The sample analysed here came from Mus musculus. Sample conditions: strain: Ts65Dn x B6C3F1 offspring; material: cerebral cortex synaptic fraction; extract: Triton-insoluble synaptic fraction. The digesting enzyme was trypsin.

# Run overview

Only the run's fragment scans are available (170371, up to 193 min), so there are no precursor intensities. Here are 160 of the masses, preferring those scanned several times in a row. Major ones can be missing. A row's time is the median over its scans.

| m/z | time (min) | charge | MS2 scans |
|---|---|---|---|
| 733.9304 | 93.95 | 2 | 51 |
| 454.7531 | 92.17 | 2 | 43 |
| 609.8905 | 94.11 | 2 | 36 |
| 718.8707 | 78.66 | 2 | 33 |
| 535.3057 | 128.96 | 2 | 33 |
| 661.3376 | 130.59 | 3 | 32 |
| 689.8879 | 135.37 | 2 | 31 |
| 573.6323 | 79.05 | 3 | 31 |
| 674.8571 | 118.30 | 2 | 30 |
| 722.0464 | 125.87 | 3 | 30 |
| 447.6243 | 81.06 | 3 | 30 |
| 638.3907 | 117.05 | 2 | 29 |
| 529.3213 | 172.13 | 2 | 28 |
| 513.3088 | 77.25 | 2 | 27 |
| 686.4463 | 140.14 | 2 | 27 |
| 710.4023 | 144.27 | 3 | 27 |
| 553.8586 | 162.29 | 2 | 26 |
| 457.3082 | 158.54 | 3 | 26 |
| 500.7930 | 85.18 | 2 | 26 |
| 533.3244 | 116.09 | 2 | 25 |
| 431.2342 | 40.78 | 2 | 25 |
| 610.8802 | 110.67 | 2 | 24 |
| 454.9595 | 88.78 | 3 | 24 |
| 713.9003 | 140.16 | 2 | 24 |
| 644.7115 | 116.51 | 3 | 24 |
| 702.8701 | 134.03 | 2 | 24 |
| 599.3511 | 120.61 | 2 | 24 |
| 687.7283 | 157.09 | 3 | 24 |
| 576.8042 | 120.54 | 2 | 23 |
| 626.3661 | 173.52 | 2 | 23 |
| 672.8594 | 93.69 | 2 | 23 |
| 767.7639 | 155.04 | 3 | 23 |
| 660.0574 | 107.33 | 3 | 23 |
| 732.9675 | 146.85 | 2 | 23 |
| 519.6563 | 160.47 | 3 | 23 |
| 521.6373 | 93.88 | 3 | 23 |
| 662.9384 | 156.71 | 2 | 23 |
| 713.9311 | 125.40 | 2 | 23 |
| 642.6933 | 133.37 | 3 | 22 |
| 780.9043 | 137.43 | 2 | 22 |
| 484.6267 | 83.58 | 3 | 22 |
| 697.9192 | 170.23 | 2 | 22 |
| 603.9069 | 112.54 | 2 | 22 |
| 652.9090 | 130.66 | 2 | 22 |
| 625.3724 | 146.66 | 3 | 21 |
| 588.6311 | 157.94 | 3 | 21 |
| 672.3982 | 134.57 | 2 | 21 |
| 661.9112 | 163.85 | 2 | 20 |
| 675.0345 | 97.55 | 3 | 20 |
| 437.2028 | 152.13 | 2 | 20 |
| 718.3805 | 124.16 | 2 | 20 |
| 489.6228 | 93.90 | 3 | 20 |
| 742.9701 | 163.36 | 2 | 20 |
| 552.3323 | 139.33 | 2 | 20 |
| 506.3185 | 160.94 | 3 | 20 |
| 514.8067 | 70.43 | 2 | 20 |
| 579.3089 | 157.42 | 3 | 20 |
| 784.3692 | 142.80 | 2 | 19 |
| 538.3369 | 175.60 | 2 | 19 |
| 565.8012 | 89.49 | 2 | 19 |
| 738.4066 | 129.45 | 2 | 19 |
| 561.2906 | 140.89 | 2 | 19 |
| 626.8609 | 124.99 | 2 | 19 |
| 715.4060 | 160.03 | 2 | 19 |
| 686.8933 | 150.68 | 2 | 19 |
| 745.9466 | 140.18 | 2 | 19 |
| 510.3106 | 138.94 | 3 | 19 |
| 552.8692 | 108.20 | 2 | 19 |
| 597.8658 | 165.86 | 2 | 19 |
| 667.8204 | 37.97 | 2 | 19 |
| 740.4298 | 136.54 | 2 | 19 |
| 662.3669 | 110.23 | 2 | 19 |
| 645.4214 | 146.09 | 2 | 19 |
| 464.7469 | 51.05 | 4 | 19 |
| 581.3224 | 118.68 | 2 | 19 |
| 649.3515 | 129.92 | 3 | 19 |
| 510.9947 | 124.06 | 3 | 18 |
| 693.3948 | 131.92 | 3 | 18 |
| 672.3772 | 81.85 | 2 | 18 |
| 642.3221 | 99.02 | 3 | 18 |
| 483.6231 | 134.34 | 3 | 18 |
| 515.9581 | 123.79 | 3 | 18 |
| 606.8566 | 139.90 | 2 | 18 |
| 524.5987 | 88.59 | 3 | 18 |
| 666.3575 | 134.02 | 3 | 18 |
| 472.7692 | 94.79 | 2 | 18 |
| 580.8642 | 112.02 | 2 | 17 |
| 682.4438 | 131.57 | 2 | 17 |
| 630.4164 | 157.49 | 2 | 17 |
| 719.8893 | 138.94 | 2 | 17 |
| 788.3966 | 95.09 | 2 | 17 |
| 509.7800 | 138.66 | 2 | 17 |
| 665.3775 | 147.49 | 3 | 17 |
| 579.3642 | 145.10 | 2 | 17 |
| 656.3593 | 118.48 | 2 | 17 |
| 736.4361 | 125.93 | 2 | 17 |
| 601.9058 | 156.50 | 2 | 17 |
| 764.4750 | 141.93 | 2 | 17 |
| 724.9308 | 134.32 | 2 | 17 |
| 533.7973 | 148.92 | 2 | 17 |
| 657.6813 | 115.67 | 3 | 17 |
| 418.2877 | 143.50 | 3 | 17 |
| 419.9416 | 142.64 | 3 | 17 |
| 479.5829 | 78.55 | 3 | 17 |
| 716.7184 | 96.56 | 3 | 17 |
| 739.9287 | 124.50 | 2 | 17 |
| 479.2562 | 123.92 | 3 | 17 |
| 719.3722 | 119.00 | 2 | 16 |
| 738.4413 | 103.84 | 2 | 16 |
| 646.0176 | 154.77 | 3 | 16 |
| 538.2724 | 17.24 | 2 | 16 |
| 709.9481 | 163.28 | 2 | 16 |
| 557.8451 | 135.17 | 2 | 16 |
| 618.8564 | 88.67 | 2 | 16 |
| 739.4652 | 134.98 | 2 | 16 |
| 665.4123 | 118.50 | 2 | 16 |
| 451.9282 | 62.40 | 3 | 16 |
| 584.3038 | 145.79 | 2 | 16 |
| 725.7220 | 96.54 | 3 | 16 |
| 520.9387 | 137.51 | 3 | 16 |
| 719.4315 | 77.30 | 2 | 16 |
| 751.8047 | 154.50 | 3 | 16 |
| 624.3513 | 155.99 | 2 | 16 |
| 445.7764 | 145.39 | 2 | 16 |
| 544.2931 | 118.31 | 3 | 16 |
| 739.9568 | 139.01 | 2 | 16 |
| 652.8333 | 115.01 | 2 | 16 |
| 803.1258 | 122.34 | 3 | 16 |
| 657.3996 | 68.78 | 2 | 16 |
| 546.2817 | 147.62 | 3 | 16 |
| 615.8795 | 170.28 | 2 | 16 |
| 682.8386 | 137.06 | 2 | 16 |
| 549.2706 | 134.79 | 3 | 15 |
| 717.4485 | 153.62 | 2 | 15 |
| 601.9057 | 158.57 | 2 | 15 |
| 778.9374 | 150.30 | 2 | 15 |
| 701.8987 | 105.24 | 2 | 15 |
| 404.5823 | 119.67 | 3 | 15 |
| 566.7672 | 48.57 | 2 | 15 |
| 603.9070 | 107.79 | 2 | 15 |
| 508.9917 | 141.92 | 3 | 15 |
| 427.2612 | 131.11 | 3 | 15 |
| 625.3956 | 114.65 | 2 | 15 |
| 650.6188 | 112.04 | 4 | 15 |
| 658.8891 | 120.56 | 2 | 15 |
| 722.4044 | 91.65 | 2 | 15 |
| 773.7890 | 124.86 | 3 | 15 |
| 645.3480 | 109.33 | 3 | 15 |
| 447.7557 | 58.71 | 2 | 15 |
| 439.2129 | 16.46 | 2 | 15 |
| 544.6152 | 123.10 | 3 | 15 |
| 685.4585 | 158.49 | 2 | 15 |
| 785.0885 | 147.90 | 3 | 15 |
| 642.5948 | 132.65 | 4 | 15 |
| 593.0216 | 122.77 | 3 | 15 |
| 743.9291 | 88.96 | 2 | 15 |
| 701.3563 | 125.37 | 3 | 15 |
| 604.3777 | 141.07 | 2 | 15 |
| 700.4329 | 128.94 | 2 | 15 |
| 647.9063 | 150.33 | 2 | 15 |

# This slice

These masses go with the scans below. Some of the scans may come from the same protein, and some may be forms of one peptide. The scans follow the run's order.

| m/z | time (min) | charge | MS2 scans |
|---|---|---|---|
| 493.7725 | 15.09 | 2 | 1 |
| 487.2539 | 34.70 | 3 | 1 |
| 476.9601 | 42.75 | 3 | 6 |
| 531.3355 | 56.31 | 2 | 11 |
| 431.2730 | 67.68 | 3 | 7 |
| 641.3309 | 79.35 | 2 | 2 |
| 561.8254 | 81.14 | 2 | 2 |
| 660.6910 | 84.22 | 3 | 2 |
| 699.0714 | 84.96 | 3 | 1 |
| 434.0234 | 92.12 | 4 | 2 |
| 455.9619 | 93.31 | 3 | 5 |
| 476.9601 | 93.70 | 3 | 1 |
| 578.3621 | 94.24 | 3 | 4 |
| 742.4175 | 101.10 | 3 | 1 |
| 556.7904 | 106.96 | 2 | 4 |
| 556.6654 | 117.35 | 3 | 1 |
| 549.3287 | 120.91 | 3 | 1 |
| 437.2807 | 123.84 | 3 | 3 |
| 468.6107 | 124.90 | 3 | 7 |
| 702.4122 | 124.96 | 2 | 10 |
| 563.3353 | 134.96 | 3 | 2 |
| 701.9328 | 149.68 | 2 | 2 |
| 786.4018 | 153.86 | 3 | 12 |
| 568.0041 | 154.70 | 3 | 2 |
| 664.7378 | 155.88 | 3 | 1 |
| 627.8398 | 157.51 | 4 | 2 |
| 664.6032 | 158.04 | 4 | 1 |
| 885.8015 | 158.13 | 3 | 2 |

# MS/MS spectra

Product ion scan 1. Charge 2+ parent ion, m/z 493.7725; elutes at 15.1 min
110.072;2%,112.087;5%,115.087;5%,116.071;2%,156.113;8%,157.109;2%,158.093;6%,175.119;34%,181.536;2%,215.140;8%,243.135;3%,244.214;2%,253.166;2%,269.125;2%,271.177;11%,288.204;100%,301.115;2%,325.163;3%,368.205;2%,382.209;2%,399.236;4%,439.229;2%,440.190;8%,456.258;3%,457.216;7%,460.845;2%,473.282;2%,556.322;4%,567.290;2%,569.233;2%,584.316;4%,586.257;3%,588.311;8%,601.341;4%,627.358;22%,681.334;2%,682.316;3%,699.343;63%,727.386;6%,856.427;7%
Match: LERGQDIR
Conf.: 0.99
Source protein: Creatine kinase U-type, mitochondrial (Ckmt1, P30275)
Peak assignments:
* 288.20 = y(2)+
* 699.34 = b(6)+
* 175.12 = y(1)+
* 271.18 = y(2)-NH3+
* 215.14 = a(2)+
* 588.31 = y(5)+
* 856.43 = y(7)-NH3+
* 457.22 = RGQD internal
* 727.39 = y(6)-NH3+
* 158.09 = y(1)-NH3+
* 112.09 = imm. R-NH3
* 556.32 = a(5)+
* 584.32 = b(5)+
* 399.24 = b(3)+
* 682.32 = b(6)-NH3+
* 456.26 = b(4)+
* 243.14 = b(2)+
* 681.33 = b(6)-H2O+
* 157.11 = y(1)-H2O+
* 301.12 = GQD internal
* 382.21 = b(3)-NH3+
* 567.29 = b(5)-NH3+
* 439.23 = b(4)-NH3+

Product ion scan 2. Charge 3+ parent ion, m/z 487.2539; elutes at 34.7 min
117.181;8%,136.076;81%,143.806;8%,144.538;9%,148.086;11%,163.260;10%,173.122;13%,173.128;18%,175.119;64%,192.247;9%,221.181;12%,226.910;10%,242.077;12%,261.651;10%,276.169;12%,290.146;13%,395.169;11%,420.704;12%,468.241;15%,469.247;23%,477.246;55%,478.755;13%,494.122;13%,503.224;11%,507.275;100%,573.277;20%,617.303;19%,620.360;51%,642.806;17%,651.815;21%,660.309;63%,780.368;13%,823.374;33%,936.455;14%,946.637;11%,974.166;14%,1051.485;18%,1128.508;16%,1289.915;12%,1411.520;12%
Match: (tmtpro)-SDLYSSGRDR
Conf.: 0.80
Source protein: RNA-binding motif protein, X chromosome (Rbmx, Q9WV02) (or a close relative), if the peptide is right
Peak assignments:
* 507.28 = b(2)+
* 136.08 = imm. Y
* 175.12 = y(1)+
* 660.31 = y(6)-NH3+
* 477.25 = y(8)++
* 620.36 = b(3)+
* 823.37 = y(7)-NH3+
* 573.28 = y(5)-NH3+
* 1051.49 = y(9)-NH3+
* 468.24 = y(8)-H2O++
* 936.46 = y(8)-NH3+
* 290.15 = y(2)+
* 420.70 = y(7)++

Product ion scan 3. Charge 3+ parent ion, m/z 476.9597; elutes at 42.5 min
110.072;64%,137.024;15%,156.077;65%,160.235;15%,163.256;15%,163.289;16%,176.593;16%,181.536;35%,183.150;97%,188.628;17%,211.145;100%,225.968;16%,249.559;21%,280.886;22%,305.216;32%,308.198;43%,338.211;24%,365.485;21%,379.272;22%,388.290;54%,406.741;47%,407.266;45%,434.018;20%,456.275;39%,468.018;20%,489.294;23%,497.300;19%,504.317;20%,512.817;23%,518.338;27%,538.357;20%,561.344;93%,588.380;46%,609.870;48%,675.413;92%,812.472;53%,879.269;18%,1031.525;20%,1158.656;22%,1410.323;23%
Match: IPPPLVHSK(tmtpro)H
Conf.: 0.98
Source protein: Creatine kinase U-type, mitochondrial (Ckmt1, P30275)
Peak assignments:
* 211.15 = b(2)+
* 183.15 = a(2)+
* 561.34 = y(7)++
* 675.41 = y(3)+
* 156.08 = y(1)+
* 110.07 = imm. H
* 812.47 = y(4)+
* 609.87 = y(8)++
* 406.74 = y(4)++
* 588.38 = y(2)+
* 407.27 = PPLV internal
* 308.20 = b(3)+
* 456.28 = y(5)++
* 305.22 = cleaved tag
* 518.34 = b(5)+
* 338.21 = y(3)++
* 512.82 = y(6)++
* 504.32 = PPPLV internal

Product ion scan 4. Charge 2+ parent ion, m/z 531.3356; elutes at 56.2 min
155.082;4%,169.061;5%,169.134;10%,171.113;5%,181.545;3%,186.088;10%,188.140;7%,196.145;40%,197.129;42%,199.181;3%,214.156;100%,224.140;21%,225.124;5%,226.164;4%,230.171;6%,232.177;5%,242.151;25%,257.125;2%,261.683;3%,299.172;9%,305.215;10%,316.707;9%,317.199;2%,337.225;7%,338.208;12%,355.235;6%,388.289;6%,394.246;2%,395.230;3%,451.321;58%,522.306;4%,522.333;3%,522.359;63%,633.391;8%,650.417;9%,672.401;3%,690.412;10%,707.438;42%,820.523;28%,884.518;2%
Match: QILGQAK(tmtpro)
Conf.: 0.99
Source protein: Cytochrome c oxidase subunit NDUFA4 (Ndufa4, Q62425)
Peak assignments:
* 214.16 = a(2)+
* 522.36 = y(2)+
* 451.32 = y(1)+
* 707.44 = y(4)+
* 820.52 = y(5)+
* 242.15 = b(2)+
* 224.14 = b(2)-H2O+
* 338.21 = b(3)-NH3+
* 305.22 = cleaved tag
* 690.41 = y(4)-NH3+
* 186.09 = GQ internal
* 650.42 = y(3)+
* 299.17 = LGQ internal
* 633.39 = y(3)-NH3+
* 337.23 = b(3)-H2O+
* 355.24 = b(3)+
* 225.12 = b(2)-NH3+
* 171.11 = LG internal
* 522.31 = b(5)-H2O+
* 522.33 = precursor-H2O++
* 395.23 = b(4)-NH3+
* 394.25 = b(4)-H2O+
* 257.13 = GQA internal

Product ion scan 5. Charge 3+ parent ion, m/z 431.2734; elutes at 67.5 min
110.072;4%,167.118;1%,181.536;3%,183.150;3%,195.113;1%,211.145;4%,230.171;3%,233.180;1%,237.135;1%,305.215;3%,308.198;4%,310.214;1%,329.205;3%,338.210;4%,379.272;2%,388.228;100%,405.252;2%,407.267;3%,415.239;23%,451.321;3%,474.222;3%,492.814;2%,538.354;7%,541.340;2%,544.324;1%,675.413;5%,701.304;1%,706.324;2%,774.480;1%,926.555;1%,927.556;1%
Compared with scan 3, this peptide measures about 137.06 Da lighter. Recurring here: scan 3's b(2)+ and b(3)+. Moved by the same mass, divided by the ion's charge: that scan's y(2)+ to 451.32 (y(1)+ here), y(3)+ to 538.35 (y(2)+ here), y(4)+ to 675.41 (y(3)+ here), y(4)++ to 338.21 (y(3)++ here), y(7)++ to 492.81 (y(6)++ here).
Match: IPPPLVHSK(tmtpro)
Conf.: 0.99
Source protein: Creatine kinase U-type, mitochondrial (Ckmt1, P30275)
Peak assignments:
* 538.35 = y(2)+
* 675.41 = y(3)+
* 308.20 = b(3)+
* 110.07 = imm. H
* 211.15 = b(2)+
* 338.21 = y(3)++
* 183.15 = a(2)+
* 451.32 = y(1)+
* 407.27 = PPLV internal
* 329.21 = y(3)-H2O++
* 305.22 = cleaved tag
* 541.34 = y(7)++
* 492.81 = y(6)++
* 405.25 = b(4)+
* 544.32 = PPLVH internal
* 310.21 = PLV internal
* 774.48 = y(4)+

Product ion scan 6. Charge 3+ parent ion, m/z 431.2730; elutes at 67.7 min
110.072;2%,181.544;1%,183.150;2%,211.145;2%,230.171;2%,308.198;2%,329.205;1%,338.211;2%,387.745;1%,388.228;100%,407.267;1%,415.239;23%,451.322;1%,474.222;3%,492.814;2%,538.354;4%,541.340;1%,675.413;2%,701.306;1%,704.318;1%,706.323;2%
The same precursor as scan 5 and at about the same time. Recurring here: that scan's b(2)+, b(3)+, y(1)+, y(2)+, y(3)+, y(3)++, y(6)++ and y(7)++.
Match: IPPPLVHSK(tmtpro)
Conf.: 0.99
Source protein: Creatine kinase U-type, mitochondrial (Ckmt1, P30275)
Peak assignments:
* 538.35 = y(2)+
* 675.41 = y(3)+
* 183.15 = a(2)+
* 211.15 = b(2)+
* 110.07 = imm. H
* 338.21 = y(3)++
* 308.20 = b(3)+
* 492.81 = y(6)++
* 329.21 = y(3)-H2O++
* 451.32 = y(1)+
* 387.75 = y(4)++
* 541.34 = y(7)++

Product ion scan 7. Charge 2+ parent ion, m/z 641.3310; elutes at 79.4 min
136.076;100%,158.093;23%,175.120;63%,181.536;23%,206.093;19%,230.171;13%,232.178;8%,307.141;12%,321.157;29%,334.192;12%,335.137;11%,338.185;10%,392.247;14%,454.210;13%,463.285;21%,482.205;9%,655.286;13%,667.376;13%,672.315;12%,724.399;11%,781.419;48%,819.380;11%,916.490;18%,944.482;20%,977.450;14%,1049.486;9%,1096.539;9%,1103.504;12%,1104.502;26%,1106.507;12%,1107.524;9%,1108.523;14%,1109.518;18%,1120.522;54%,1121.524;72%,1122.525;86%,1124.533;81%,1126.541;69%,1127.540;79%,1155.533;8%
Match: (tmtpro)-SAFGGGYYR
Conf.: 0.99
Source protein: Mitochondrial import inner membrane translocase subunit TIM14 (Dnajc19, Q9CQV7)
Peak assignments:
* 136.08 = imm. Y
* 175.12 = y(1)+
* 781.42 = b(6)+
* 321.16 = y(2)-NH3+
* 158.09 = y(1)-NH3+
* 463.29 = b(2)+
* 944.48 = b(7)+
* 916.49 = a(7)+
* 392.25 = b(1)+
* 655.29 = y(6)-NH3+
* 667.38 = b(4)+
* 672.32 = y(6)+
* 335.14 = GGGY internal
* 819.38 = y(7)+
* 724.40 = b(5)+
* 338.19 = y(2)+

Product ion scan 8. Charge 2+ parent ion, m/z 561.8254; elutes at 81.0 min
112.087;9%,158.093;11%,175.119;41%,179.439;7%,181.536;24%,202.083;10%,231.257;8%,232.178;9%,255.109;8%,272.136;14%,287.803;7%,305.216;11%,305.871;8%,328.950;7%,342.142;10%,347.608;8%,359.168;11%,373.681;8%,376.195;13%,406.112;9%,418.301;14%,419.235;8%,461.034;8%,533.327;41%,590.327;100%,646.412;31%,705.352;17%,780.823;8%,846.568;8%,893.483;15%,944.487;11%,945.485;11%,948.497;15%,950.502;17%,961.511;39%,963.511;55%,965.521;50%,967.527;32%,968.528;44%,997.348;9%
Match: (tmtpro)-LDLTSNR
Conf.: 0.95
Source protein: Leucine-rich repeat and fibronectin type-III domain-containing protein 2 (Lrfn2, Q80TG9) (or a close relative)
Peak assignments:
* 590.33 = y(5)+
* 175.12 = y(1)+
* 533.33 = b(2)+
* 646.41 = b(3)+
* 705.35 = y(6)+
* 272.14 = y(2)-NH3+
* 418.30 = b(1)+
* 376.20 = y(3)+
* 359.17 = y(3)-NH3+
* 158.09 = y(1)-NH3+
* 305.22 = cleaved tag
* 112.09 = imm. R-NH3

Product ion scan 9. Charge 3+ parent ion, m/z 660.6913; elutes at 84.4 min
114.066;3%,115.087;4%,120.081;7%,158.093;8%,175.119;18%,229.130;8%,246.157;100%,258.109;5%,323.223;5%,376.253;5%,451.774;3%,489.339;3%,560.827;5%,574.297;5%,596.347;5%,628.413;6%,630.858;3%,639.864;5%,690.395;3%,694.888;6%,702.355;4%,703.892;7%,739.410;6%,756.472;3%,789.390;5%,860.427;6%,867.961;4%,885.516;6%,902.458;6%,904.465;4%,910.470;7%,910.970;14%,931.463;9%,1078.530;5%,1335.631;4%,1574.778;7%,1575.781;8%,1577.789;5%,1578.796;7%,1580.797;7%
Match: (tmtpro)-ALRQEFAASQAAADAR
Conf.: 0.99
Source protein: Mitochondrial import inner membrane translocase subunit TIM16 (Pam16, Q9CQV1)
Peak assignments:
* 246.16 = y(2)+
* 175.12 = y(1)+
* 931.46 = y(10)+
* 158.09 = y(1)-NH3+
* 229.13 = y(2)-NH3+
* 703.89 = b(10)++
* 120.08 = imm. F
* 885.52 = b(5)-NH3+
* 628.41 = b(3)-NH3+
* 694.89 = b(10)-H2O++
* 860.43 = y(9)+
* 739.41 = b(11)++
* 574.30 = y(6)+
* 323.22 = b(3)++
* 560.83 = b(7)++
* 376.25 = b(1)+
* 596.35 = b(8)++
* 1078.53 = y(11)+
* 639.86 = b(9)++
* 258.11 = QE internal
* 789.39 = y(8)+
* 702.36 = y(7)+
* 867.96 = b(14)++
* 1335.63 = y(13)+
* 630.86 = b(9)-H2O++
* 756.47 = b(4)-NH3+
* 489.34 = b(2)+
* 451.77 = b(5)++

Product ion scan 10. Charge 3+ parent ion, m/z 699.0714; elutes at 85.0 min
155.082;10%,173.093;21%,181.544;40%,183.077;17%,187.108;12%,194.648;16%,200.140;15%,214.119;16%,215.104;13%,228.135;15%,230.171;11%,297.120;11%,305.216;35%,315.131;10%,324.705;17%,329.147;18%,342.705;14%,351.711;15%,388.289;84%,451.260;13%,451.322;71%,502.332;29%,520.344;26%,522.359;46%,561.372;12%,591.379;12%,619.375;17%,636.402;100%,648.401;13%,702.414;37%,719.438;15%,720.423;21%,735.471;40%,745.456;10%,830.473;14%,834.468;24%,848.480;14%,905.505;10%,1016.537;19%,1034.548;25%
Match: EASK(tmtpro)QADVNLVNAK(tmtpro)
Conf.: 0.99
Source protein: D-3-phosphoglycerate dehydrogenase (Phgdh, Q61753)
Peak assignments:
* 636.40 = y(3)+
* 451.32 = y(1)+
* 522.36 = y(2)+
* 735.47 = y(4)+
* 702.41 = b(4)-H2O+
* 305.22 = cleaved tag
* 502.33 = SK(tmtpro)-H2O internal
* 520.34 = SK(tmtpro) internal
* 1034.55 = b(7)+
* 720.42 = b(4)+
* 173.09 = a(2)+
* 1016.54 = b(7)-H2O+
* 329.15 = DVN internal
* 619.38 = y(3)-NH3+
* 183.08 = b(2)-H2O+
* 214.12 = VN internal
* 200.14 = NL-CO internal
* 228.14 = NL internal
* 719.44 = ASK(tmtpro)Q internal
* 351.71 = b(4)-H2O++
* 830.47 = b(5)-H2O+
* 848.48 = b(5)+
* 648.40 = SK(tmtpro)Q internal
* 215.10 = DV internal
* 451.26 = b(6)-H2O++
* 561.37 = K(tmtpro)Q internal
* 187.11 = DV-CO internal
* 591.38 = ASK(tmtpro) internal
* 315.13 = QAD internal

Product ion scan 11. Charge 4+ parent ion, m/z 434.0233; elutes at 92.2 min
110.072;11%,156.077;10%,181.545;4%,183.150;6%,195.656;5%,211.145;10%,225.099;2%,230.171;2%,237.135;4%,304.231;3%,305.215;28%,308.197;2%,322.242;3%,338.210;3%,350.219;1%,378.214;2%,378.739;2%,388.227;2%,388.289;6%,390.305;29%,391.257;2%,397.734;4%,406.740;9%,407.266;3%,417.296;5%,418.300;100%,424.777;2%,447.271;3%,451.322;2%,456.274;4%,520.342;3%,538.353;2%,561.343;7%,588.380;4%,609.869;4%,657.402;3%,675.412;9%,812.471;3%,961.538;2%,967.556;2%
Compared with scan 3, the neutral mass is about 304.21 Da heavier. Recurring here: scan 3's y(2)+, y(3)+, y(3)++, y(4)+, y(4)++, y(5)++, y(7)++ and y(8)++.
Match: (tmtpro)-IPPPLVHSK(tmtpro)H
Conf.: 0.99
Source protein: Creatine kinase U-type, mitochondrial (Ckmt1, P30275)
Peak assignments:
* 418.30 = b(1)+
* 390.31 = a(1)+
* 305.22 = cleaved tag
* 110.07 = imm. H
* 211.15 = PL internal
* 156.08 = y(1)+
* 675.41 = y(3)+
* 406.74 = y(4)++
* 561.34 = y(7)++
* 183.15 = PL-CO internal
* 588.38 = y(2)+
* 456.27 = y(5)++
* 237.14 = VH internal
* 397.73 = y(4)-H2O++
* 609.87 = y(8)++
* 407.27 = PPLV internal
* 520.34 = SK(tmtpro) internal
* 447.27 = y(5)-H2O++
* 812.47 = y(4)+
* 338.21 = y(3)++
* 657.40 = y(3)-H2O+
* 225.10 = HS internal
* 308.20 = PPL internal
* 350.22 = LVH internal

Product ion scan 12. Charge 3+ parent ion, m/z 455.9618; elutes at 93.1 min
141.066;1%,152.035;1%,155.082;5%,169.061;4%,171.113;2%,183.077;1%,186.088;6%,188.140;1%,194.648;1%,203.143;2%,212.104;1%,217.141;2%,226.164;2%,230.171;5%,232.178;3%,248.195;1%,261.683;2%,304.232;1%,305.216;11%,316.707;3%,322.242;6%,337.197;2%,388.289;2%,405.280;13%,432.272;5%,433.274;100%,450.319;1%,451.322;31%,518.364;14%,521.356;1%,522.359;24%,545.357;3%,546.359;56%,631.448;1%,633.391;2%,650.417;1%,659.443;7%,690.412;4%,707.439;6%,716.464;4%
Against scan 4, the neutral mass is about 304.21 Da heavier. Recurring here: scan 4's y(1)+, y(2)+, y(3)+ and y(4)+. Moved by the same mass: scan 4's b(2)+ to 546.36, b(3)+ to 659.44.
Match: (tmtpro)-QILGQAK(tmtpro)
Conf.: 0.99
Source protein: Cytochrome c oxidase subunit NDUFA4 (Ndufa4, Q62425)
Peak assignments:
* 433.27 = b(1)+
* 546.36 = b(2)+
* 451.32 = y(1)+
* 522.36 = y(2)+
* 518.36 = a(2)+
* 405.28 = a(1)+
* 305.22 = cleaved tag
* 659.44 = b(3)+
* 707.44 = y(4)+
* 186.09 = GQ internal
* 716.46 = b(4)+
* 690.41 = y(4)-NH3+
* 226.16 = y(1)++
* 633.39 = y(3)-NH3+
* 171.11 = LG internal
* 261.68 = y(2)++
* 631.45 = a(3)+
* 650.42 = y(3)+

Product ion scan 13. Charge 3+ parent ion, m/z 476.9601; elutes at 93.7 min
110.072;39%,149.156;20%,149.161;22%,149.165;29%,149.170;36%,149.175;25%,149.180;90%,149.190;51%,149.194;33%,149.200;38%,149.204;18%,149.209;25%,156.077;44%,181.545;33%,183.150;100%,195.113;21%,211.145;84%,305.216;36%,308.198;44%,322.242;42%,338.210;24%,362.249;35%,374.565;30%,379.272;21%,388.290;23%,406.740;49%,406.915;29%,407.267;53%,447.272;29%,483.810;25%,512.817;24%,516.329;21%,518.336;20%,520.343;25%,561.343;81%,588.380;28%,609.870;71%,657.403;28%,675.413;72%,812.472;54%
The same precursor as scan 3, but 51 min later. The peaks in common include that scan's y(2)+, y(3)+, y(3)++, y(4)+, y(4)++, y(6)++, y(7)++ and y(8)++.
Match: IPPPLVHSK(tmtpro)H
Conf.: 0.98
Source protein: Creatine kinase U-type, mitochondrial (Ckmt1, P30275)
Peak assignments:
* 183.15 = a(2)+
* 211.15 = b(2)+
* 561.34 = y(7)++
* 675.41 = y(3)+
* 609.87 = y(8)++
* 812.47 = y(4)+
* 407.27 = PPLV internal
* 406.74 = y(4)++
* 308.20 = b(3)+
* 156.08 = y(1)+
* 110.07 = imm. H
* 305.22 = cleaved tag
* 374.57 = y(7)+++
* 447.27 = y(5)-H2O++
* 406.92 = y(8)+++
* 588.38 = y(2)+
* 657.40 = y(3)-H2O+
* 520.34 = SK(tmtpro) internal
* 338.21 = y(3)++
* 512.82 = y(6)++
* 195.11 = PP internal
* 518.34 = b(5)+

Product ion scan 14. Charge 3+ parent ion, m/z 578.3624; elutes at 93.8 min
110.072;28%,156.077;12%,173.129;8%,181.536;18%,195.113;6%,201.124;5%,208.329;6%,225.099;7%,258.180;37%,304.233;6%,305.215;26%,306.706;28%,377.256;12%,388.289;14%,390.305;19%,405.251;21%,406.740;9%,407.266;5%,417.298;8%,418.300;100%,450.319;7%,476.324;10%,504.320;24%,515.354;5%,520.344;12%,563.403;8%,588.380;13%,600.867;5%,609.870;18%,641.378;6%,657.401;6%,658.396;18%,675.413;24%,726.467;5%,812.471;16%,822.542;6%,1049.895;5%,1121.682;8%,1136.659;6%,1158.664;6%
The same neutral mass as scan 11, in a different charge state, but 2 min later. Shared peaks include scan 11's b(1)+, y(1)+, y(2)+, y(3)+, y(4)+, y(4)++ and y(8)++.
Match: (tmtpro)-IPPPLVHSK(tmtpro)H
Conf.: 0.99
Source protein: Creatine kinase U-type, mitochondrial (Ckmt1, P30275)
Peak assignments:
* 418.30 = b(1)+
* 110.07 = imm. H
* 305.22 = cleaved tag
* 675.41 = y(3)+
* 504.32 = PPPLV internal
* 405.25 = PPPL internal
* 390.31 = a(1)+
* 609.87 = y(8)++
* 658.40 = y(9)++
* 812.47 = y(4)+
* 588.38 = y(2)+
* 156.08 = y(1)+
* 520.34 = SK(tmtpro) internal
* 406.74 = y(4)++
* 1121.68 = y(7)+
* 225.10 = HS internal
* 641.38 = PPPLVH internal
* 195.11 = PP internal
* 657.40 = y(3)-H2O+
* 822.54 = b(5)+
* 515.35 = b(2)+
* 600.87 = y(8)-H2O++
* 407.27 = PPLV internal

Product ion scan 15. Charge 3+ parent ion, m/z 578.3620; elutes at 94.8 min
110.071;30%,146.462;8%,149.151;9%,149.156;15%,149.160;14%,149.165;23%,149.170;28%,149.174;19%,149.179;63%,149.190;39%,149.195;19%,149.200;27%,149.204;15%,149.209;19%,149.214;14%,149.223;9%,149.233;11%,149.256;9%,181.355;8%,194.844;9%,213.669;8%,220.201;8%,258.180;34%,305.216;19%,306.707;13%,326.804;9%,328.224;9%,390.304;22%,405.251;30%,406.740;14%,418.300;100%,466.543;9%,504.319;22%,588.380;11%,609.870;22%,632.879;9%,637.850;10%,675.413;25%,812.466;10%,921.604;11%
The same neutral mass as scan 11, in a different charge state, but 3 min later. The peaks in common include that scan's b(1)+, y(2)+, y(3)+, y(4)+, y(4)++ and y(8)++.
Match: (tmtpro)-IPPPLVHSK(tmtpro)H
Conf.: 0.99
Source protein: Creatine kinase U-type, mitochondrial (Ckmt1, P30275)
Peak assignments:
* 418.30 = b(1)+
* 405.25 = PPPL internal
* 110.07 = imm. H
* 675.41 = y(3)+
* 609.87 = y(8)++
* 504.32 = PPPLV internal
* 390.30 = a(1)+
* 305.22 = cleaved tag
* 406.74 = y(4)++
* 588.38 = y(2)+
* 921.60 = b(6)+
* 812.47 = y(4)+

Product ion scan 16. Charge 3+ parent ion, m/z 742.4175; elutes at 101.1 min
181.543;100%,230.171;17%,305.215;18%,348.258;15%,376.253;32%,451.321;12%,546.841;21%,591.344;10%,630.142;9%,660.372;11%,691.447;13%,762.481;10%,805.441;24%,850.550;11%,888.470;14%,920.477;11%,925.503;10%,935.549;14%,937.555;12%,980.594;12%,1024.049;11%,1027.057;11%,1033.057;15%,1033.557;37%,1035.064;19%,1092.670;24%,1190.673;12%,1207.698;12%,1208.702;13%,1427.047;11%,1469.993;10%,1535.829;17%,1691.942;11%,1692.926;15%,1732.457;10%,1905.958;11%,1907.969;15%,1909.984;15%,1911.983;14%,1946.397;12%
Match: (tmtpro)-AGTGVDNVDLEAATRK(tmtpro)
Conf.: 0.99
Source protein: D-3-phosphoglycerate dehydrogenase (Phgdh, Q61753)
Peak assignments:
* 376.25 = b(1)+
* 805.44 = b(6)+
* 1092.67 = y(7)+
* 546.84 = y(7)++
* 305.22 = cleaved tag
* 1535.83 = y(11)+
* 348.26 = a(1)+
* 888.47 = y(14)-NH3++
* 1208.70 = y(8)+ 13C
* 691.45 = y(3)-NH3+
* 1190.67 = y(8)-NH3+
* 1207.70 = y(8)+
* 451.32 = y(1)+
* 1691.94 = y(13)+
* 850.55 = y(5)+
* 591.34 = b(4)+
* 925.50 = y(15)++
* 762.48 = y(4)-NH3+

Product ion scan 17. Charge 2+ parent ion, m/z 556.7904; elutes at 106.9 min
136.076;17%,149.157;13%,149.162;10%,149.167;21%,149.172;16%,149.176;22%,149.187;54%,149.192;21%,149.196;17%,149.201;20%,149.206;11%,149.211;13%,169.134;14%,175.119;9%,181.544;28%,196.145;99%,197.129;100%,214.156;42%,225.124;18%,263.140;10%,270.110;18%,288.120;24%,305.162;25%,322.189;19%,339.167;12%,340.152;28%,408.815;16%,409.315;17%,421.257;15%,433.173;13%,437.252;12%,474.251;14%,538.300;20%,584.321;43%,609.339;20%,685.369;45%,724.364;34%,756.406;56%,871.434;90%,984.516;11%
Match: no reliable match

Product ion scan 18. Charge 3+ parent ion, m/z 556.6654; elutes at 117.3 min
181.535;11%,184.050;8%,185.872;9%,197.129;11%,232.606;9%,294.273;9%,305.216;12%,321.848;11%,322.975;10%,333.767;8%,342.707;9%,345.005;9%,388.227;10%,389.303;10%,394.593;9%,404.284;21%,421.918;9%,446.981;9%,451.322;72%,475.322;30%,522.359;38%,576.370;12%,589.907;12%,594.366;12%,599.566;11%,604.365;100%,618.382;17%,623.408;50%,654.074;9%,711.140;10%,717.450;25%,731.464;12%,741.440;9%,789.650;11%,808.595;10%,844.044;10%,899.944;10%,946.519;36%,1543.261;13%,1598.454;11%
Match: (tmtpro)-VAELNDVTAK(tmtpro)
Conf.: 0.99
Source protein: RING finger protein 141 (Rnf141, Q99MB7)
Peak assignments:
* 604.37 = b(3)+
* 451.32 = y(1)+
* 623.41 = y(3)+
* 522.36 = y(2)+
* 946.52 = b(6)+
* 475.32 = b(2)+
* 717.45 = b(4)+
* 404.28 = b(1)+
* 305.22 = cleaved tag
* 576.37 = a(3)+

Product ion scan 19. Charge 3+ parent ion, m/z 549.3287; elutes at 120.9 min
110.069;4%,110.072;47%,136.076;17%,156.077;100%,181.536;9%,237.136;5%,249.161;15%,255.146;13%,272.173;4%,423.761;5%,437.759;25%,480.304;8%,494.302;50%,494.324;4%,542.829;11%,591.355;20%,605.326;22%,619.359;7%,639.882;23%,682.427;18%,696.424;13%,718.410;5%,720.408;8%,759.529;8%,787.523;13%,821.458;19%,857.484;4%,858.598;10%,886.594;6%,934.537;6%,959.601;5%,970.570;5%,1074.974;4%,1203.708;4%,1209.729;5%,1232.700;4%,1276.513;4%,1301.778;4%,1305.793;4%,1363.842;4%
Match: (tmtpro)-GQDIRIPPPLVH
Conf.: 0.99
Source protein: Creatine kinase U-type, mitochondrial (Ckmt1, P30275)
Peak assignments:
* 156.08 = y(1)+
* 494.30 = b(6)++
* 110.07 = imm. H
* 437.76 = b(5)++
* 639.88 = b(9)++
* 605.33 = b(3)+
* 591.36 = b(8)++
* 696.42 = b(10)++
* 255.15 = y(2)+
* 542.83 = b(7)++
* 970.57 = b(6)-NH3+
* 237.14 = y(2)-H2O+
* 718.41 = b(4)+
* 857.48 = b(5)-NH3+

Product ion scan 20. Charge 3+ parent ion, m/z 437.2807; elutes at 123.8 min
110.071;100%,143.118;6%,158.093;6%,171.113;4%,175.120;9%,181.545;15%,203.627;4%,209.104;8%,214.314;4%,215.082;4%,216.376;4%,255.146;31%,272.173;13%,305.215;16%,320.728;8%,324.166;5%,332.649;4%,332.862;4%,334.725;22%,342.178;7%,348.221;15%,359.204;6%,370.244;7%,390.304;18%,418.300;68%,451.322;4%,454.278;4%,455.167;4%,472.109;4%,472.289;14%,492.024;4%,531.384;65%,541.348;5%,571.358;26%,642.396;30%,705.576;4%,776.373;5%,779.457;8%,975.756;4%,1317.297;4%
Match: (tmtpro)-LLHAVLSPR
Conf.: 0.99
Source protein: Regulator of G protein signaling 7 (Rgs7, Q80XD3)
Peak assignments:
* 110.07 = imm. H
* 418.30 = b(1)+
* 531.38 = b(2)+
* 255.15 = y(2)-NH3+
* 642.40 = y(6)+
* 571.36 = y(5)+
* 334.73 = b(3)++
* 390.30 = a(1)+
* 305.22 = cleaved tag
* 472.29 = y(4)+
* 272.17 = y(2)+
* 175.12 = y(1)+
* 209.10 = HA internal
* 779.46 = y(7)+
* 342.18 = y(3)-NH3+
* 370.24 = b(4)++
* 359.20 = y(3)+
* 158.09 = y(1)-NH3+
* 143.12 = AV-CO internal
* 171.11 = AV internal
* 454.28 = y(4)-H2O+

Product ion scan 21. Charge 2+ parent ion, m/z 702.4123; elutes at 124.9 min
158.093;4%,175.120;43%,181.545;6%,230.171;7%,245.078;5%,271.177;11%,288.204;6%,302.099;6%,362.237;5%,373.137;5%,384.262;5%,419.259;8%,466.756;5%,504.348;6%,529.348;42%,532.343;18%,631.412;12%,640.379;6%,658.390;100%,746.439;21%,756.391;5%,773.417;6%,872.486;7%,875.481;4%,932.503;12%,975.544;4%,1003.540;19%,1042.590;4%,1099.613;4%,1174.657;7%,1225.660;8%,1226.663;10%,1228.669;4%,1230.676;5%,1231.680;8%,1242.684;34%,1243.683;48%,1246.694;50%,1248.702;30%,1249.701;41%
Match: (tmtpro)-GGIVDEGALLR
Conf.: 0.99
Source protein: D-3-phosphoglycerate dehydrogenase (Phgdh, Q61753)
Peak assignments:
* 658.39 = y(6)+
* 175.12 = y(1)+
* 529.35 = y(5)+
* 746.44 = b(5)+
* 1003.54 = b(8)+
* 532.34 = b(3)+
* 631.41 = b(4)+
* 932.50 = b(7)+
* 271.18 = y(2)-NH3+
* 419.26 = b(2)+
* 872.49 = y(8)+
* 773.42 = y(7)+
* 288.20 = y(2)+
* 640.38 = y(6)-H2O+
* 504.35 = a(3)+
* 302.10 = DEG internal
* 245.08 = DE internal
* 362.24 = b(1)+
* 756.39 = y(7)-NH3+
* 373.14 = DEGA internal
* 384.26 = y(3)-NH3+
* 875.48 = b(6)+
* 1042.59 = y(10)+
* 158.09 = y(1)-NH3+
* 975.54 = a(8)+

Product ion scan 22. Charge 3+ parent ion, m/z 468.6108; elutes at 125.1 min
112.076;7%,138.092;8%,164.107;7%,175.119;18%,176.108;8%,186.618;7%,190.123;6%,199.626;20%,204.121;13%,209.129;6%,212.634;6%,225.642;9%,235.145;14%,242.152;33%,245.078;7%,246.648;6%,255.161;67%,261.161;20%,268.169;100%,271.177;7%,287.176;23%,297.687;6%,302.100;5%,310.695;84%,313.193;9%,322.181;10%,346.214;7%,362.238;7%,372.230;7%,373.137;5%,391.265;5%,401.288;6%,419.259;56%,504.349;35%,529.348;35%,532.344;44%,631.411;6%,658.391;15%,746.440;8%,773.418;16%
Same neutral mass as scan 21, in a different charge state and at about the same time. Recurring here: that scan's b(2)+, b(3)+, b(4)+, b(5)+, y(1)+, y(5)+, y(6)+ and y(7)+.
Match: (tmtpro)-GGIVDEGALLR
Conf.: 0.99
Source protein: D-3-phosphoglycerate dehydrogenase (Phgdh, Q61753)
Peak assignments:
* 419.26 = b(2)+
* 532.34 = b(3)+
* 529.35 = y(5)+
* 504.35 = a(3)+
* 242.15 = GAL internal
* 175.12 = y(1)+
* 773.42 = y(7)+
* 658.39 = y(6)+
* 746.44 = b(5)+
* 362.24 = b(1)+
* 271.18 = y(2)-NH3+
* 401.29 = y(3)+
* 631.41 = b(4)+
* 373.14 = DEGA internal
* 391.27 = a(2)+
* 302.10 = DEG internal

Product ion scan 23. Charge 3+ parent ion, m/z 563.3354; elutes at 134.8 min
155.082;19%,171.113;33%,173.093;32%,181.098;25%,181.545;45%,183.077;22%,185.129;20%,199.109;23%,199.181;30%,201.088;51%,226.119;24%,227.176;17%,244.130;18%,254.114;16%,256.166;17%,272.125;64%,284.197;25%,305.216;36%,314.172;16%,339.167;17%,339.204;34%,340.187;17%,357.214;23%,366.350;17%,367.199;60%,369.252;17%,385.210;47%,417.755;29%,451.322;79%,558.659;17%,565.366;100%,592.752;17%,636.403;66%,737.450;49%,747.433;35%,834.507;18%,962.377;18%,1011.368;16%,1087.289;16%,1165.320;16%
Match: EAALILGVSPTANK(tmtpro)
Conf.: 0.99
Source protein: Mitochondrial import inner membrane translocase subunit TIM14 (Dnajc19, Q9CQV7)
Peak assignments:
* 565.37 = y(2)+
* 451.32 = y(1)+
* 636.40 = y(3)+
* 272.13 = b(3)+
* 367.20 = b(4)-H2O+
* 201.09 = b(2)+
* 737.45 = y(4)+
* 385.21 = b(4)+
* 305.22 = cleaved tag
* 171.11 = LG internal
* 173.09 = a(2)+
* 199.18 = LI-CO internal
* 417.76 = y(5)++
* 284.20 = ILG internal
* 181.10 = PT-H2O internal
* 357.21 = a(4)+
* 199.11 = PT internal
* 183.08 = b(2)-H2O+
* 185.13 = AL internal
* 834.51 = y(5)+
* 244.13 = a(3)+
* 256.17 = AAL internal
* 227.18 = LI internal
* 369.25 = AALI internal
* 254.11 = b(3)-H2O+

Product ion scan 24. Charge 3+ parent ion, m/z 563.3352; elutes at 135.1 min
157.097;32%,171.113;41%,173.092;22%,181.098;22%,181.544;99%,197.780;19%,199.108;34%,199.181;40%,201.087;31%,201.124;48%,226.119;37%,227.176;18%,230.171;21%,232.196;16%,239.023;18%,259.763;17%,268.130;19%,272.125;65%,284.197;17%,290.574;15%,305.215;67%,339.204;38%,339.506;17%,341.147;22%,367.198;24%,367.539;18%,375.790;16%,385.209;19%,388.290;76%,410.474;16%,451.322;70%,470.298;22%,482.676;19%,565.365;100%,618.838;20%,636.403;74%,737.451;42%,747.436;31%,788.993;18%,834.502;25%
Same precursor as scan 23 and at about the same time. The peaks in common include scan 23's b(2)+, b(3)+, b(4)+, y(1)+, y(2)+, y(3)+, y(4)+ and y(5)+.
Match: EAALILGVSPTANK(tmtpro)
Conf.: 0.99
Source protein: Mitochondrial import inner membrane translocase subunit TIM14 (Dnajc19, Q9CQV7)
Peak assignments:
* 565.37 = y(2)+
* 636.40 = y(3)+
* 451.32 = y(1)+
* 305.22 = cleaved tag
* 272.13 = b(3)+
* 737.45 = y(4)+
* 201.09 = b(2)+
* 834.50 = y(5)+
* 367.20 = b(4)-H2O+
* 173.09 = a(2)+
* 385.21 = b(4)+
* 284.20 = ILG internal

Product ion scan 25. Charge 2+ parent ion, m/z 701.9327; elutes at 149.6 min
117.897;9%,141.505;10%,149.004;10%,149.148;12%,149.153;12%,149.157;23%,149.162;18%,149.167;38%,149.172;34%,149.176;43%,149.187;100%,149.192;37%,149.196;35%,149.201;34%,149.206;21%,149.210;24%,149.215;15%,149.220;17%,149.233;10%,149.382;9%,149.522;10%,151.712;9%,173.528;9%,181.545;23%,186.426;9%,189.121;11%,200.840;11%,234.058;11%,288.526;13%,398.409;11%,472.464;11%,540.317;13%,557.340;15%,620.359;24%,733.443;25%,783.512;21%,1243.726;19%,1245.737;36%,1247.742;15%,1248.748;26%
Match: (tmtpro)-SVELIPLTAR
Conf.: 0.90
Source protein: Ral GTPase-activating protein subunit alpha-2 (Ralgapa2, A3KGS3)
Peak assignments:
* 733.44 = b(4)+
* 620.36 = b(3)+
* 783.51 = y(7)+
* 557.34 = y(5)+
* 540.32 = y(5)-NH3+

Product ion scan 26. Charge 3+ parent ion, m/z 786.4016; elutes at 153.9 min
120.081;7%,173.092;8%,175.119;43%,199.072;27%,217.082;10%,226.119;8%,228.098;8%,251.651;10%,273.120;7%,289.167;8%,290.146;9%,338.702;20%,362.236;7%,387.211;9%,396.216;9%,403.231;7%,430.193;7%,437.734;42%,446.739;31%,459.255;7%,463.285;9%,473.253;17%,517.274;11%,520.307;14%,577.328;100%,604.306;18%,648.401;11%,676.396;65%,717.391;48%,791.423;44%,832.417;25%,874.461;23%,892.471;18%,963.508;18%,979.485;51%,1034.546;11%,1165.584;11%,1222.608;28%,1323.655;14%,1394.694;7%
Match: (tmtpro)-GTGGVDTAATGSVFDISNLDR
Conf.: 0.99
Source protein: Creatine kinase U-type, mitochondrial (Ckmt1, P30275)
Peak assignments:
* 577.33 = b(4)+
* 676.40 = b(5)+
* 979.49 = y(8)+
* 717.39 = y(6)+
* 791.42 = b(6)+
* 175.12 = y(1)+
* 1222.61 = y(11)+
* 199.07 = DT-H2O internal
* 832.42 = y(7)+
* 874.46 = b(7)-H2O+
* 892.47 = b(7)+
* 963.51 = b(8)+
* 604.31 = y(5)+
* 520.31 = b(3)+
* 1323.66 = y(12)+
* 648.40 = a(5)+
* 517.27 = y(4)+
* 1165.58 = y(10)+
* 1034.55 = b(9)+
* 217.08 = DT internal
* 290.15 = y(2)+
* 463.29 = b(2)+
* 173.09 = TA internal
* 1394.69 = y(13)+
* 120.08 = imm. F
* 403.23 = y(3)+
* 273.12 = y(2)-NH3+
* 430.19 = DISN internal
* 362.24 = b(1)+

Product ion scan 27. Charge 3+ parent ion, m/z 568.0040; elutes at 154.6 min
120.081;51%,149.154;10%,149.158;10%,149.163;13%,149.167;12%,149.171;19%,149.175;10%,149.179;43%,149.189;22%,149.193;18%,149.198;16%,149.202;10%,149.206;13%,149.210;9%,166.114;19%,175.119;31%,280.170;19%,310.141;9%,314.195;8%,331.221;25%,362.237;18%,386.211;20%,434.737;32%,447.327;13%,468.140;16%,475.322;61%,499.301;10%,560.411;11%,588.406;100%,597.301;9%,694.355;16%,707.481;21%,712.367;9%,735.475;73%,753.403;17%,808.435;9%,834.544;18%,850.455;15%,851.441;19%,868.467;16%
Match: (tmtpro)-GLLFVPPDIDRR
Conf.: 0.99
Source protein: Leucine-rich repeat and fibronectin type-III domain-containing protein 2 (Lrfn2, Q80TG9)
Peak assignments:
* 588.41 = b(3)+
* 735.48 = b(4)+
* 475.32 = b(2)+
* 120.08 = imm. F
* 434.74 = y(7)++
* 175.12 = y(1)+
* 331.22 = y(2)+
* 707.48 = a(4)+
* 386.21 = y(6)++
* 166.11 = y(2)++
* 280.17 = y(4)++
* 851.44 = y(7)-NH3+
* 362.24 = b(1)+
* 834.54 = b(5)+
* 753.40 = y(6)-H2O+
* 868.47 = y(7)+
* 694.36 = PPDIDR internal
* 850.46 = y(7)-H2O+
* 447.33 = a(2)+
* 560.41 = a(3)+
* 310.14 = PPD internal
* 597.30 = PDIDR internal
* 314.20 = y(2)-NH3+

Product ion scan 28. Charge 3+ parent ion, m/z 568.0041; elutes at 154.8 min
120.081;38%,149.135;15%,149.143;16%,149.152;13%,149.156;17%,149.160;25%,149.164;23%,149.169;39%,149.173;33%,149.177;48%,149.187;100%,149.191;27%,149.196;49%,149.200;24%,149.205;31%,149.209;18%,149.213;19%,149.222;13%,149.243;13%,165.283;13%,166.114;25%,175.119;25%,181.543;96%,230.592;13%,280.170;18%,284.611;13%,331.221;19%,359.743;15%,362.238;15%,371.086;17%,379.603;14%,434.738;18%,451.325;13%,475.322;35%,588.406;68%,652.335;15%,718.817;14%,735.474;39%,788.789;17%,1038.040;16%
Same precursor as scan 27 and at about the same time. Shared peaks include scan 27's b(2)+, b(3)+, b(4)+, y(1)+, y(2)+, y(2)++, y(4)++ and y(7)++.
Match: (tmtpro)-GLLFVPPDIDRR
Conf.: 0.99
Source protein: Leucine-rich repeat and fibronectin type-III domain-containing protein 2 (Lrfn2, Q80TG9)
Peak assignments:
* 588.41 = b(3)+
* 735.47 = b(4)+
* 120.08 = imm. F
* 475.32 = b(2)+
* 166.11 = y(2)++
* 175.12 = y(1)+
* 331.22 = y(2)+
* 280.17 = y(4)++
* 434.74 = y(7)++
* 362.24 = b(1)+

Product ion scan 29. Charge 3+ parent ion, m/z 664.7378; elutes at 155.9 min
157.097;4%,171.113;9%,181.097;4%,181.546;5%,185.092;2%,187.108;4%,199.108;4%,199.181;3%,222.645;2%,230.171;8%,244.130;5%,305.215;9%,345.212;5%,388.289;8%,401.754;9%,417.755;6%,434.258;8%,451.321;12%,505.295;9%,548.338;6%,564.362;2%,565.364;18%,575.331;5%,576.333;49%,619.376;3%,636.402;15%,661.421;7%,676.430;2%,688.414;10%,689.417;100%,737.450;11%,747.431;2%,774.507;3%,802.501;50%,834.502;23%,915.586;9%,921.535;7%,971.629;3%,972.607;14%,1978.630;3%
Against scan 23, the neutral mass is about 304.21 Da heavier. Shared peaks include that scan's y(1)+, y(2)+, y(3)+, y(4)+, y(5)+ and y(5)++. Moved by the same mass: that scan's b(2)+ to 505.30, b(3)+ to 576.33, b(4)+ to 689.42.
Match: (tmtpro)-EAALILGVSPTANK(tmtpro)
Conf.: 0.99
Source protein: Mitochondrial import inner membrane translocase subunit TIM14 (Dnajc19, Q9CQV7)
Peak assignments:
* 689.42 = b(4)+
* 802.50 = b(5)+
* 576.33 = b(3)+
* 834.50 = y(5)+
* 565.36 = y(2)+
* 636.40 = y(3)+
* 972.61 = b(7)+
* 451.32 = y(1)+
* 737.45 = y(4)+
* 305.22 = cleaved tag
* 915.59 = b(6)+
* 505.30 = b(2)+
* 171.11 = LG internal
* 434.26 = b(1)+
* 661.42 = a(4)+
* 921.54 = y(6)+
* 417.76 = y(5)++
* 548.34 = a(3)+
* 244.13 = GVS internal
* 199.11 = PT internal
* 181.10 = PT-H2O internal
* 187.11 = VS internal
* 157.10 = GV internal
* 619.38 = y(3)-NH3+
* 774.51 = a(5)+
* 185.09 = SP internal

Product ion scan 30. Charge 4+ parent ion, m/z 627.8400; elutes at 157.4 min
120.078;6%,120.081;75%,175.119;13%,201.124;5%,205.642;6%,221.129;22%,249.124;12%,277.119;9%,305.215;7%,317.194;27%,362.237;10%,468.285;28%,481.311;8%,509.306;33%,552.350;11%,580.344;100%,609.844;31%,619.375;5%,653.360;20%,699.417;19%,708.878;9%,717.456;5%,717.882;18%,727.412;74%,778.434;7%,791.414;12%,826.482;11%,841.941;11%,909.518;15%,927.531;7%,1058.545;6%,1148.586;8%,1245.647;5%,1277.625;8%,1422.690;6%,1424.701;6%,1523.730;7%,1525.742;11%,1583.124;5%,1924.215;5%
Match: (tmtpro)-GFAFVTFESPADAK(tmtpro)DAAR
Conf.: 0.99
Source protein: RNA-binding motif protein, X chromosome (Rbmx, Q9WV02) (or a close relative)
Peak assignments:
* 580.34 = b(3)+
* 120.08 = imm. F
* 727.41 = b(4)+
* 509.31 = b(2)+
* 609.84 = y(9)++
* 468.29 = y(6)++
* 317.19 = y(3)+
* 221.13 = TF-CO internal
* 653.36 = y(10)++
* 699.42 = a(4)+
* 717.88 = y(11)++
* 909.52 = b(6)-H2O+
* 175.12 = y(1)+
* 791.41 = y(12)++
* 249.12 = TF internal
* 552.35 = a(3)+
* 841.94 = y(13)++
* 826.48 = b(5)+
* 362.24 = b(1)+
* 277.12 = FE internal
* 708.88 = y(11)-H2O++
* 481.31 = a(2)+
* 305.22 = cleaved tag
* 927.53 = b(6)+
* 619.38 = DAK(tmtpro) internal
* 201.12 = VT internal

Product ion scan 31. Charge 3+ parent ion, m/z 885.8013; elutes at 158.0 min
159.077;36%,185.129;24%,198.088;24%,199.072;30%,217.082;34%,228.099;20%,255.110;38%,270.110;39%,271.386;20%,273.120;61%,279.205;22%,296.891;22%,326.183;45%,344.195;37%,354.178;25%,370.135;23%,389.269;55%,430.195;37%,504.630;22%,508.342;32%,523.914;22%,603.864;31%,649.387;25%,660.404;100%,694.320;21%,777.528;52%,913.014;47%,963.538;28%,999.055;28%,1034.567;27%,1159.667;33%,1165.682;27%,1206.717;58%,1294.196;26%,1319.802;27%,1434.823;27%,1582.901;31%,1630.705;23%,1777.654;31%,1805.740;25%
Match: GTGGVDTAATGSVFDISNLDRLGK(tmtpro)
Conf.: 0.90
Source protein: Creatine kinase U-type, mitochondrial (Ckmt1, P30275)
Peak assignments:
* 660.40 = y(9)++
* 273.12 = b(4)+
* 1206.72 = y(8)+
* 389.27 = y(4)++
* 777.53 = y(4)+
* 913.01 = y(14)++
* 255.11 = b(4)-H2O+
* 430.20 = DISN internal
* 159.08 = b(2)+
* 217.08 = DT internal
* 508.34 = y(2)+
* 603.86 = y(8)++
* 199.07 = DT-H2O internal
* 999.06 = y(16)++
* 963.54 = y(15)++
* 1319.80 = y(9)+
* 1434.82 = y(10)+
* 1034.57 = y(17)++
* 354.18 = b(5)-H2O+
* 198.09 = b(3)-H2O+

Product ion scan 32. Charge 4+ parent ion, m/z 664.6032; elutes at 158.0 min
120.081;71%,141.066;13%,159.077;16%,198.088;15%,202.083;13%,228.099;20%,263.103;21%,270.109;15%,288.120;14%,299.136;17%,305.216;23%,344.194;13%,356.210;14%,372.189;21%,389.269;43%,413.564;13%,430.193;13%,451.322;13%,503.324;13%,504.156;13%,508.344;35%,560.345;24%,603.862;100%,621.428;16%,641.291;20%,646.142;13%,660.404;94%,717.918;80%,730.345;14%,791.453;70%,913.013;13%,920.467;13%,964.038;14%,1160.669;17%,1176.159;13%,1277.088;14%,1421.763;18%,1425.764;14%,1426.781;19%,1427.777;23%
Same neutral mass as scan 31, in a different charge state and at about the same time. Shared peaks include scan 31's b(2)+, y(2)+, y(4)++, y(8)++, y(9)++ and y(14)++.
Match: GTGGVDTAATGSVFDISNLDRLGK(tmtpro)
Conf.: 0.99
Source protein: Creatine kinase U-type, mitochondrial (Ckmt1, P30275)
Peak assignments:
* 603.86 = y(8)++
* 660.40 = y(9)++
* 717.92 = y(10)++
* 120.08 = imm. F
* 791.45 = y(11)++
* 389.27 = y(4)++
* 508.34 = y(2)+
* 560.35 = y(7)++
* 305.22 = cleaved tag
* 372.19 = b(5)+
* 263.10 = FD internal
* 641.29 = b(8)-H2O+
* 621.43 = y(3)+
* 159.08 = b(2)+
* 270.11 = DTA-H2O internal
* 198.09 = b(3)-H2O+
* 730.35 = b(9)+
* 288.12 = DTA internal
* 451.32 = y(1)+
* 503.32 = y(6)++
* 344.19 = a(5)+
* 430.19 = DISN internal
* 141.07 = b(2)-H2O+
* 202.08 = SN internal
* 913.01 = y(14)++

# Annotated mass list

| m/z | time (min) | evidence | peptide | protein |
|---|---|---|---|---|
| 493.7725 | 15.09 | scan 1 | LERGQDIR | Ckmt1 |
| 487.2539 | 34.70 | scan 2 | (tmtpro)-SDLYSSGRDR (uncertain) | Rbmx (or a close relative), if the peptide is right |
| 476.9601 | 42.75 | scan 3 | IPPPLVHSK(tmtpro)H | Ckmt1 |
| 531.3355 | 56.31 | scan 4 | QILGQAK(tmtpro) | Ndufa4 |
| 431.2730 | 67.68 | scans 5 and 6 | IPPPLVHSK(tmtpro) | Ckmt1 |
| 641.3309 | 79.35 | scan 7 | (tmtpro)-SAFGGGYYR | Dnajc19 |
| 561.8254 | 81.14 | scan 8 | (tmtpro)-LDLTSNR | Lrfn2 (or a close relative) |
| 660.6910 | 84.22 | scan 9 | (tmtpro)-ALRQEFAASQAAADAR | Pam16 |
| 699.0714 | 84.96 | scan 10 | EASK(tmtpro)QADVNLVNAK(tmtpro) | Phgdh |
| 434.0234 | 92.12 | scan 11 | (tmtpro)-IPPPLVHSK(tmtpro)H | Ckmt1 |
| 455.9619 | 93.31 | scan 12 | (tmtpro)-QILGQAK(tmtpro) | Ndufa4 |
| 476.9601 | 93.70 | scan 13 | IPPPLVHSK(tmtpro)H | Ckmt1 |
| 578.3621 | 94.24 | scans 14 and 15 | (tmtpro)-IPPPLVHSK(tmtpro)H | Ckmt1 |
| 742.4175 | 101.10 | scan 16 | (tmtpro)-AGTGVDNVDLEAATRK(tmtpro) | Phgdh |
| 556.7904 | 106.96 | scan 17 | no label | - |
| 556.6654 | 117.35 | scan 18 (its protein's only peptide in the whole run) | (tmtpro)-VAELNDVTAK(tmtpro) | Rnf141 (rests on one peptide) |
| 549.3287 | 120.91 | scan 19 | (tmtpro)-GQDIRIPPPLVH | Ckmt1 |
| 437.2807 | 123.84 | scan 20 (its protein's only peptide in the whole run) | (tmtpro)-LLHAVLSPR | Rgs7 (rests on one peptide) |
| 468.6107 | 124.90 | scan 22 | (tmtpro)-GGIVDEGALLR | Phgdh |
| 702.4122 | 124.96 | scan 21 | (tmtpro)-GGIVDEGALLR | Phgdh |
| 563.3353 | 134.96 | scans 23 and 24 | EAALILGVSPTANK(tmtpro) | Dnajc19 |
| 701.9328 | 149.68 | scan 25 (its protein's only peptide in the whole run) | (tmtpro)-SVELIPLTAR | Ralgapa2 (rests on one peptide) |
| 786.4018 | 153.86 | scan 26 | (tmtpro)-GTGGVDTAATGSVFDISNLDR | Ckmt1 |
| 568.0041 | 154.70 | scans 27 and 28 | (tmtpro)-GLLFVPPDIDRR | Lrfn2 |
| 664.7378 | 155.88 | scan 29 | (tmtpro)-EAALILGVSPTANK(tmtpro) | Dnajc19 |
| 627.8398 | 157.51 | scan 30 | (tmtpro)-GFAFVTFESPADAK(tmtpro)DAAR | Rbmx (or a close relative) |
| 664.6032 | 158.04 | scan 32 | GTGGVDTAATGSVFDISNLDRLGK(tmtpro) | Ckmt1 |
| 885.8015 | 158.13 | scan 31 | GTGGVDTAATGSVFDISNLDRLGK(tmtpro) | Ckmt1 |

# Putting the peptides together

- Scans 1, 3, 5, 6, 11, 13, 14, 15, 19, 26, 31 and 32: 6 peptides of Creatine kinase U-type, mitochondrial (Ckmt1, P30275). These scans cover residues 355-378 and 401-418 of its 418 residues.
- Scans 7, 23, 24 and 29: 2 peptides of Mitochondrial import inner membrane translocase subunit TIM14 (Dnajc19, Q9CQV7). These scans cover residues 43-51 and 62-75 of its 116 residues.
- Scans 8, 27 and 28: 2 peptides of Leucine-rich repeat and fibronectin type-III domain-containing protein 2 (Lrfn2, Q80TG9). These scans cover residues 42-53 and 202-208 of its 788 residues. 1 of the peptides could also come from a close relative.
- Scans 10, 16, 21 and 22: 3 peptides of D-3-phosphoglycerate dehydrogenase (Phgdh, Q61753). These scans cover residues 76-91, 237-247 and 381-394 of its 533 residues.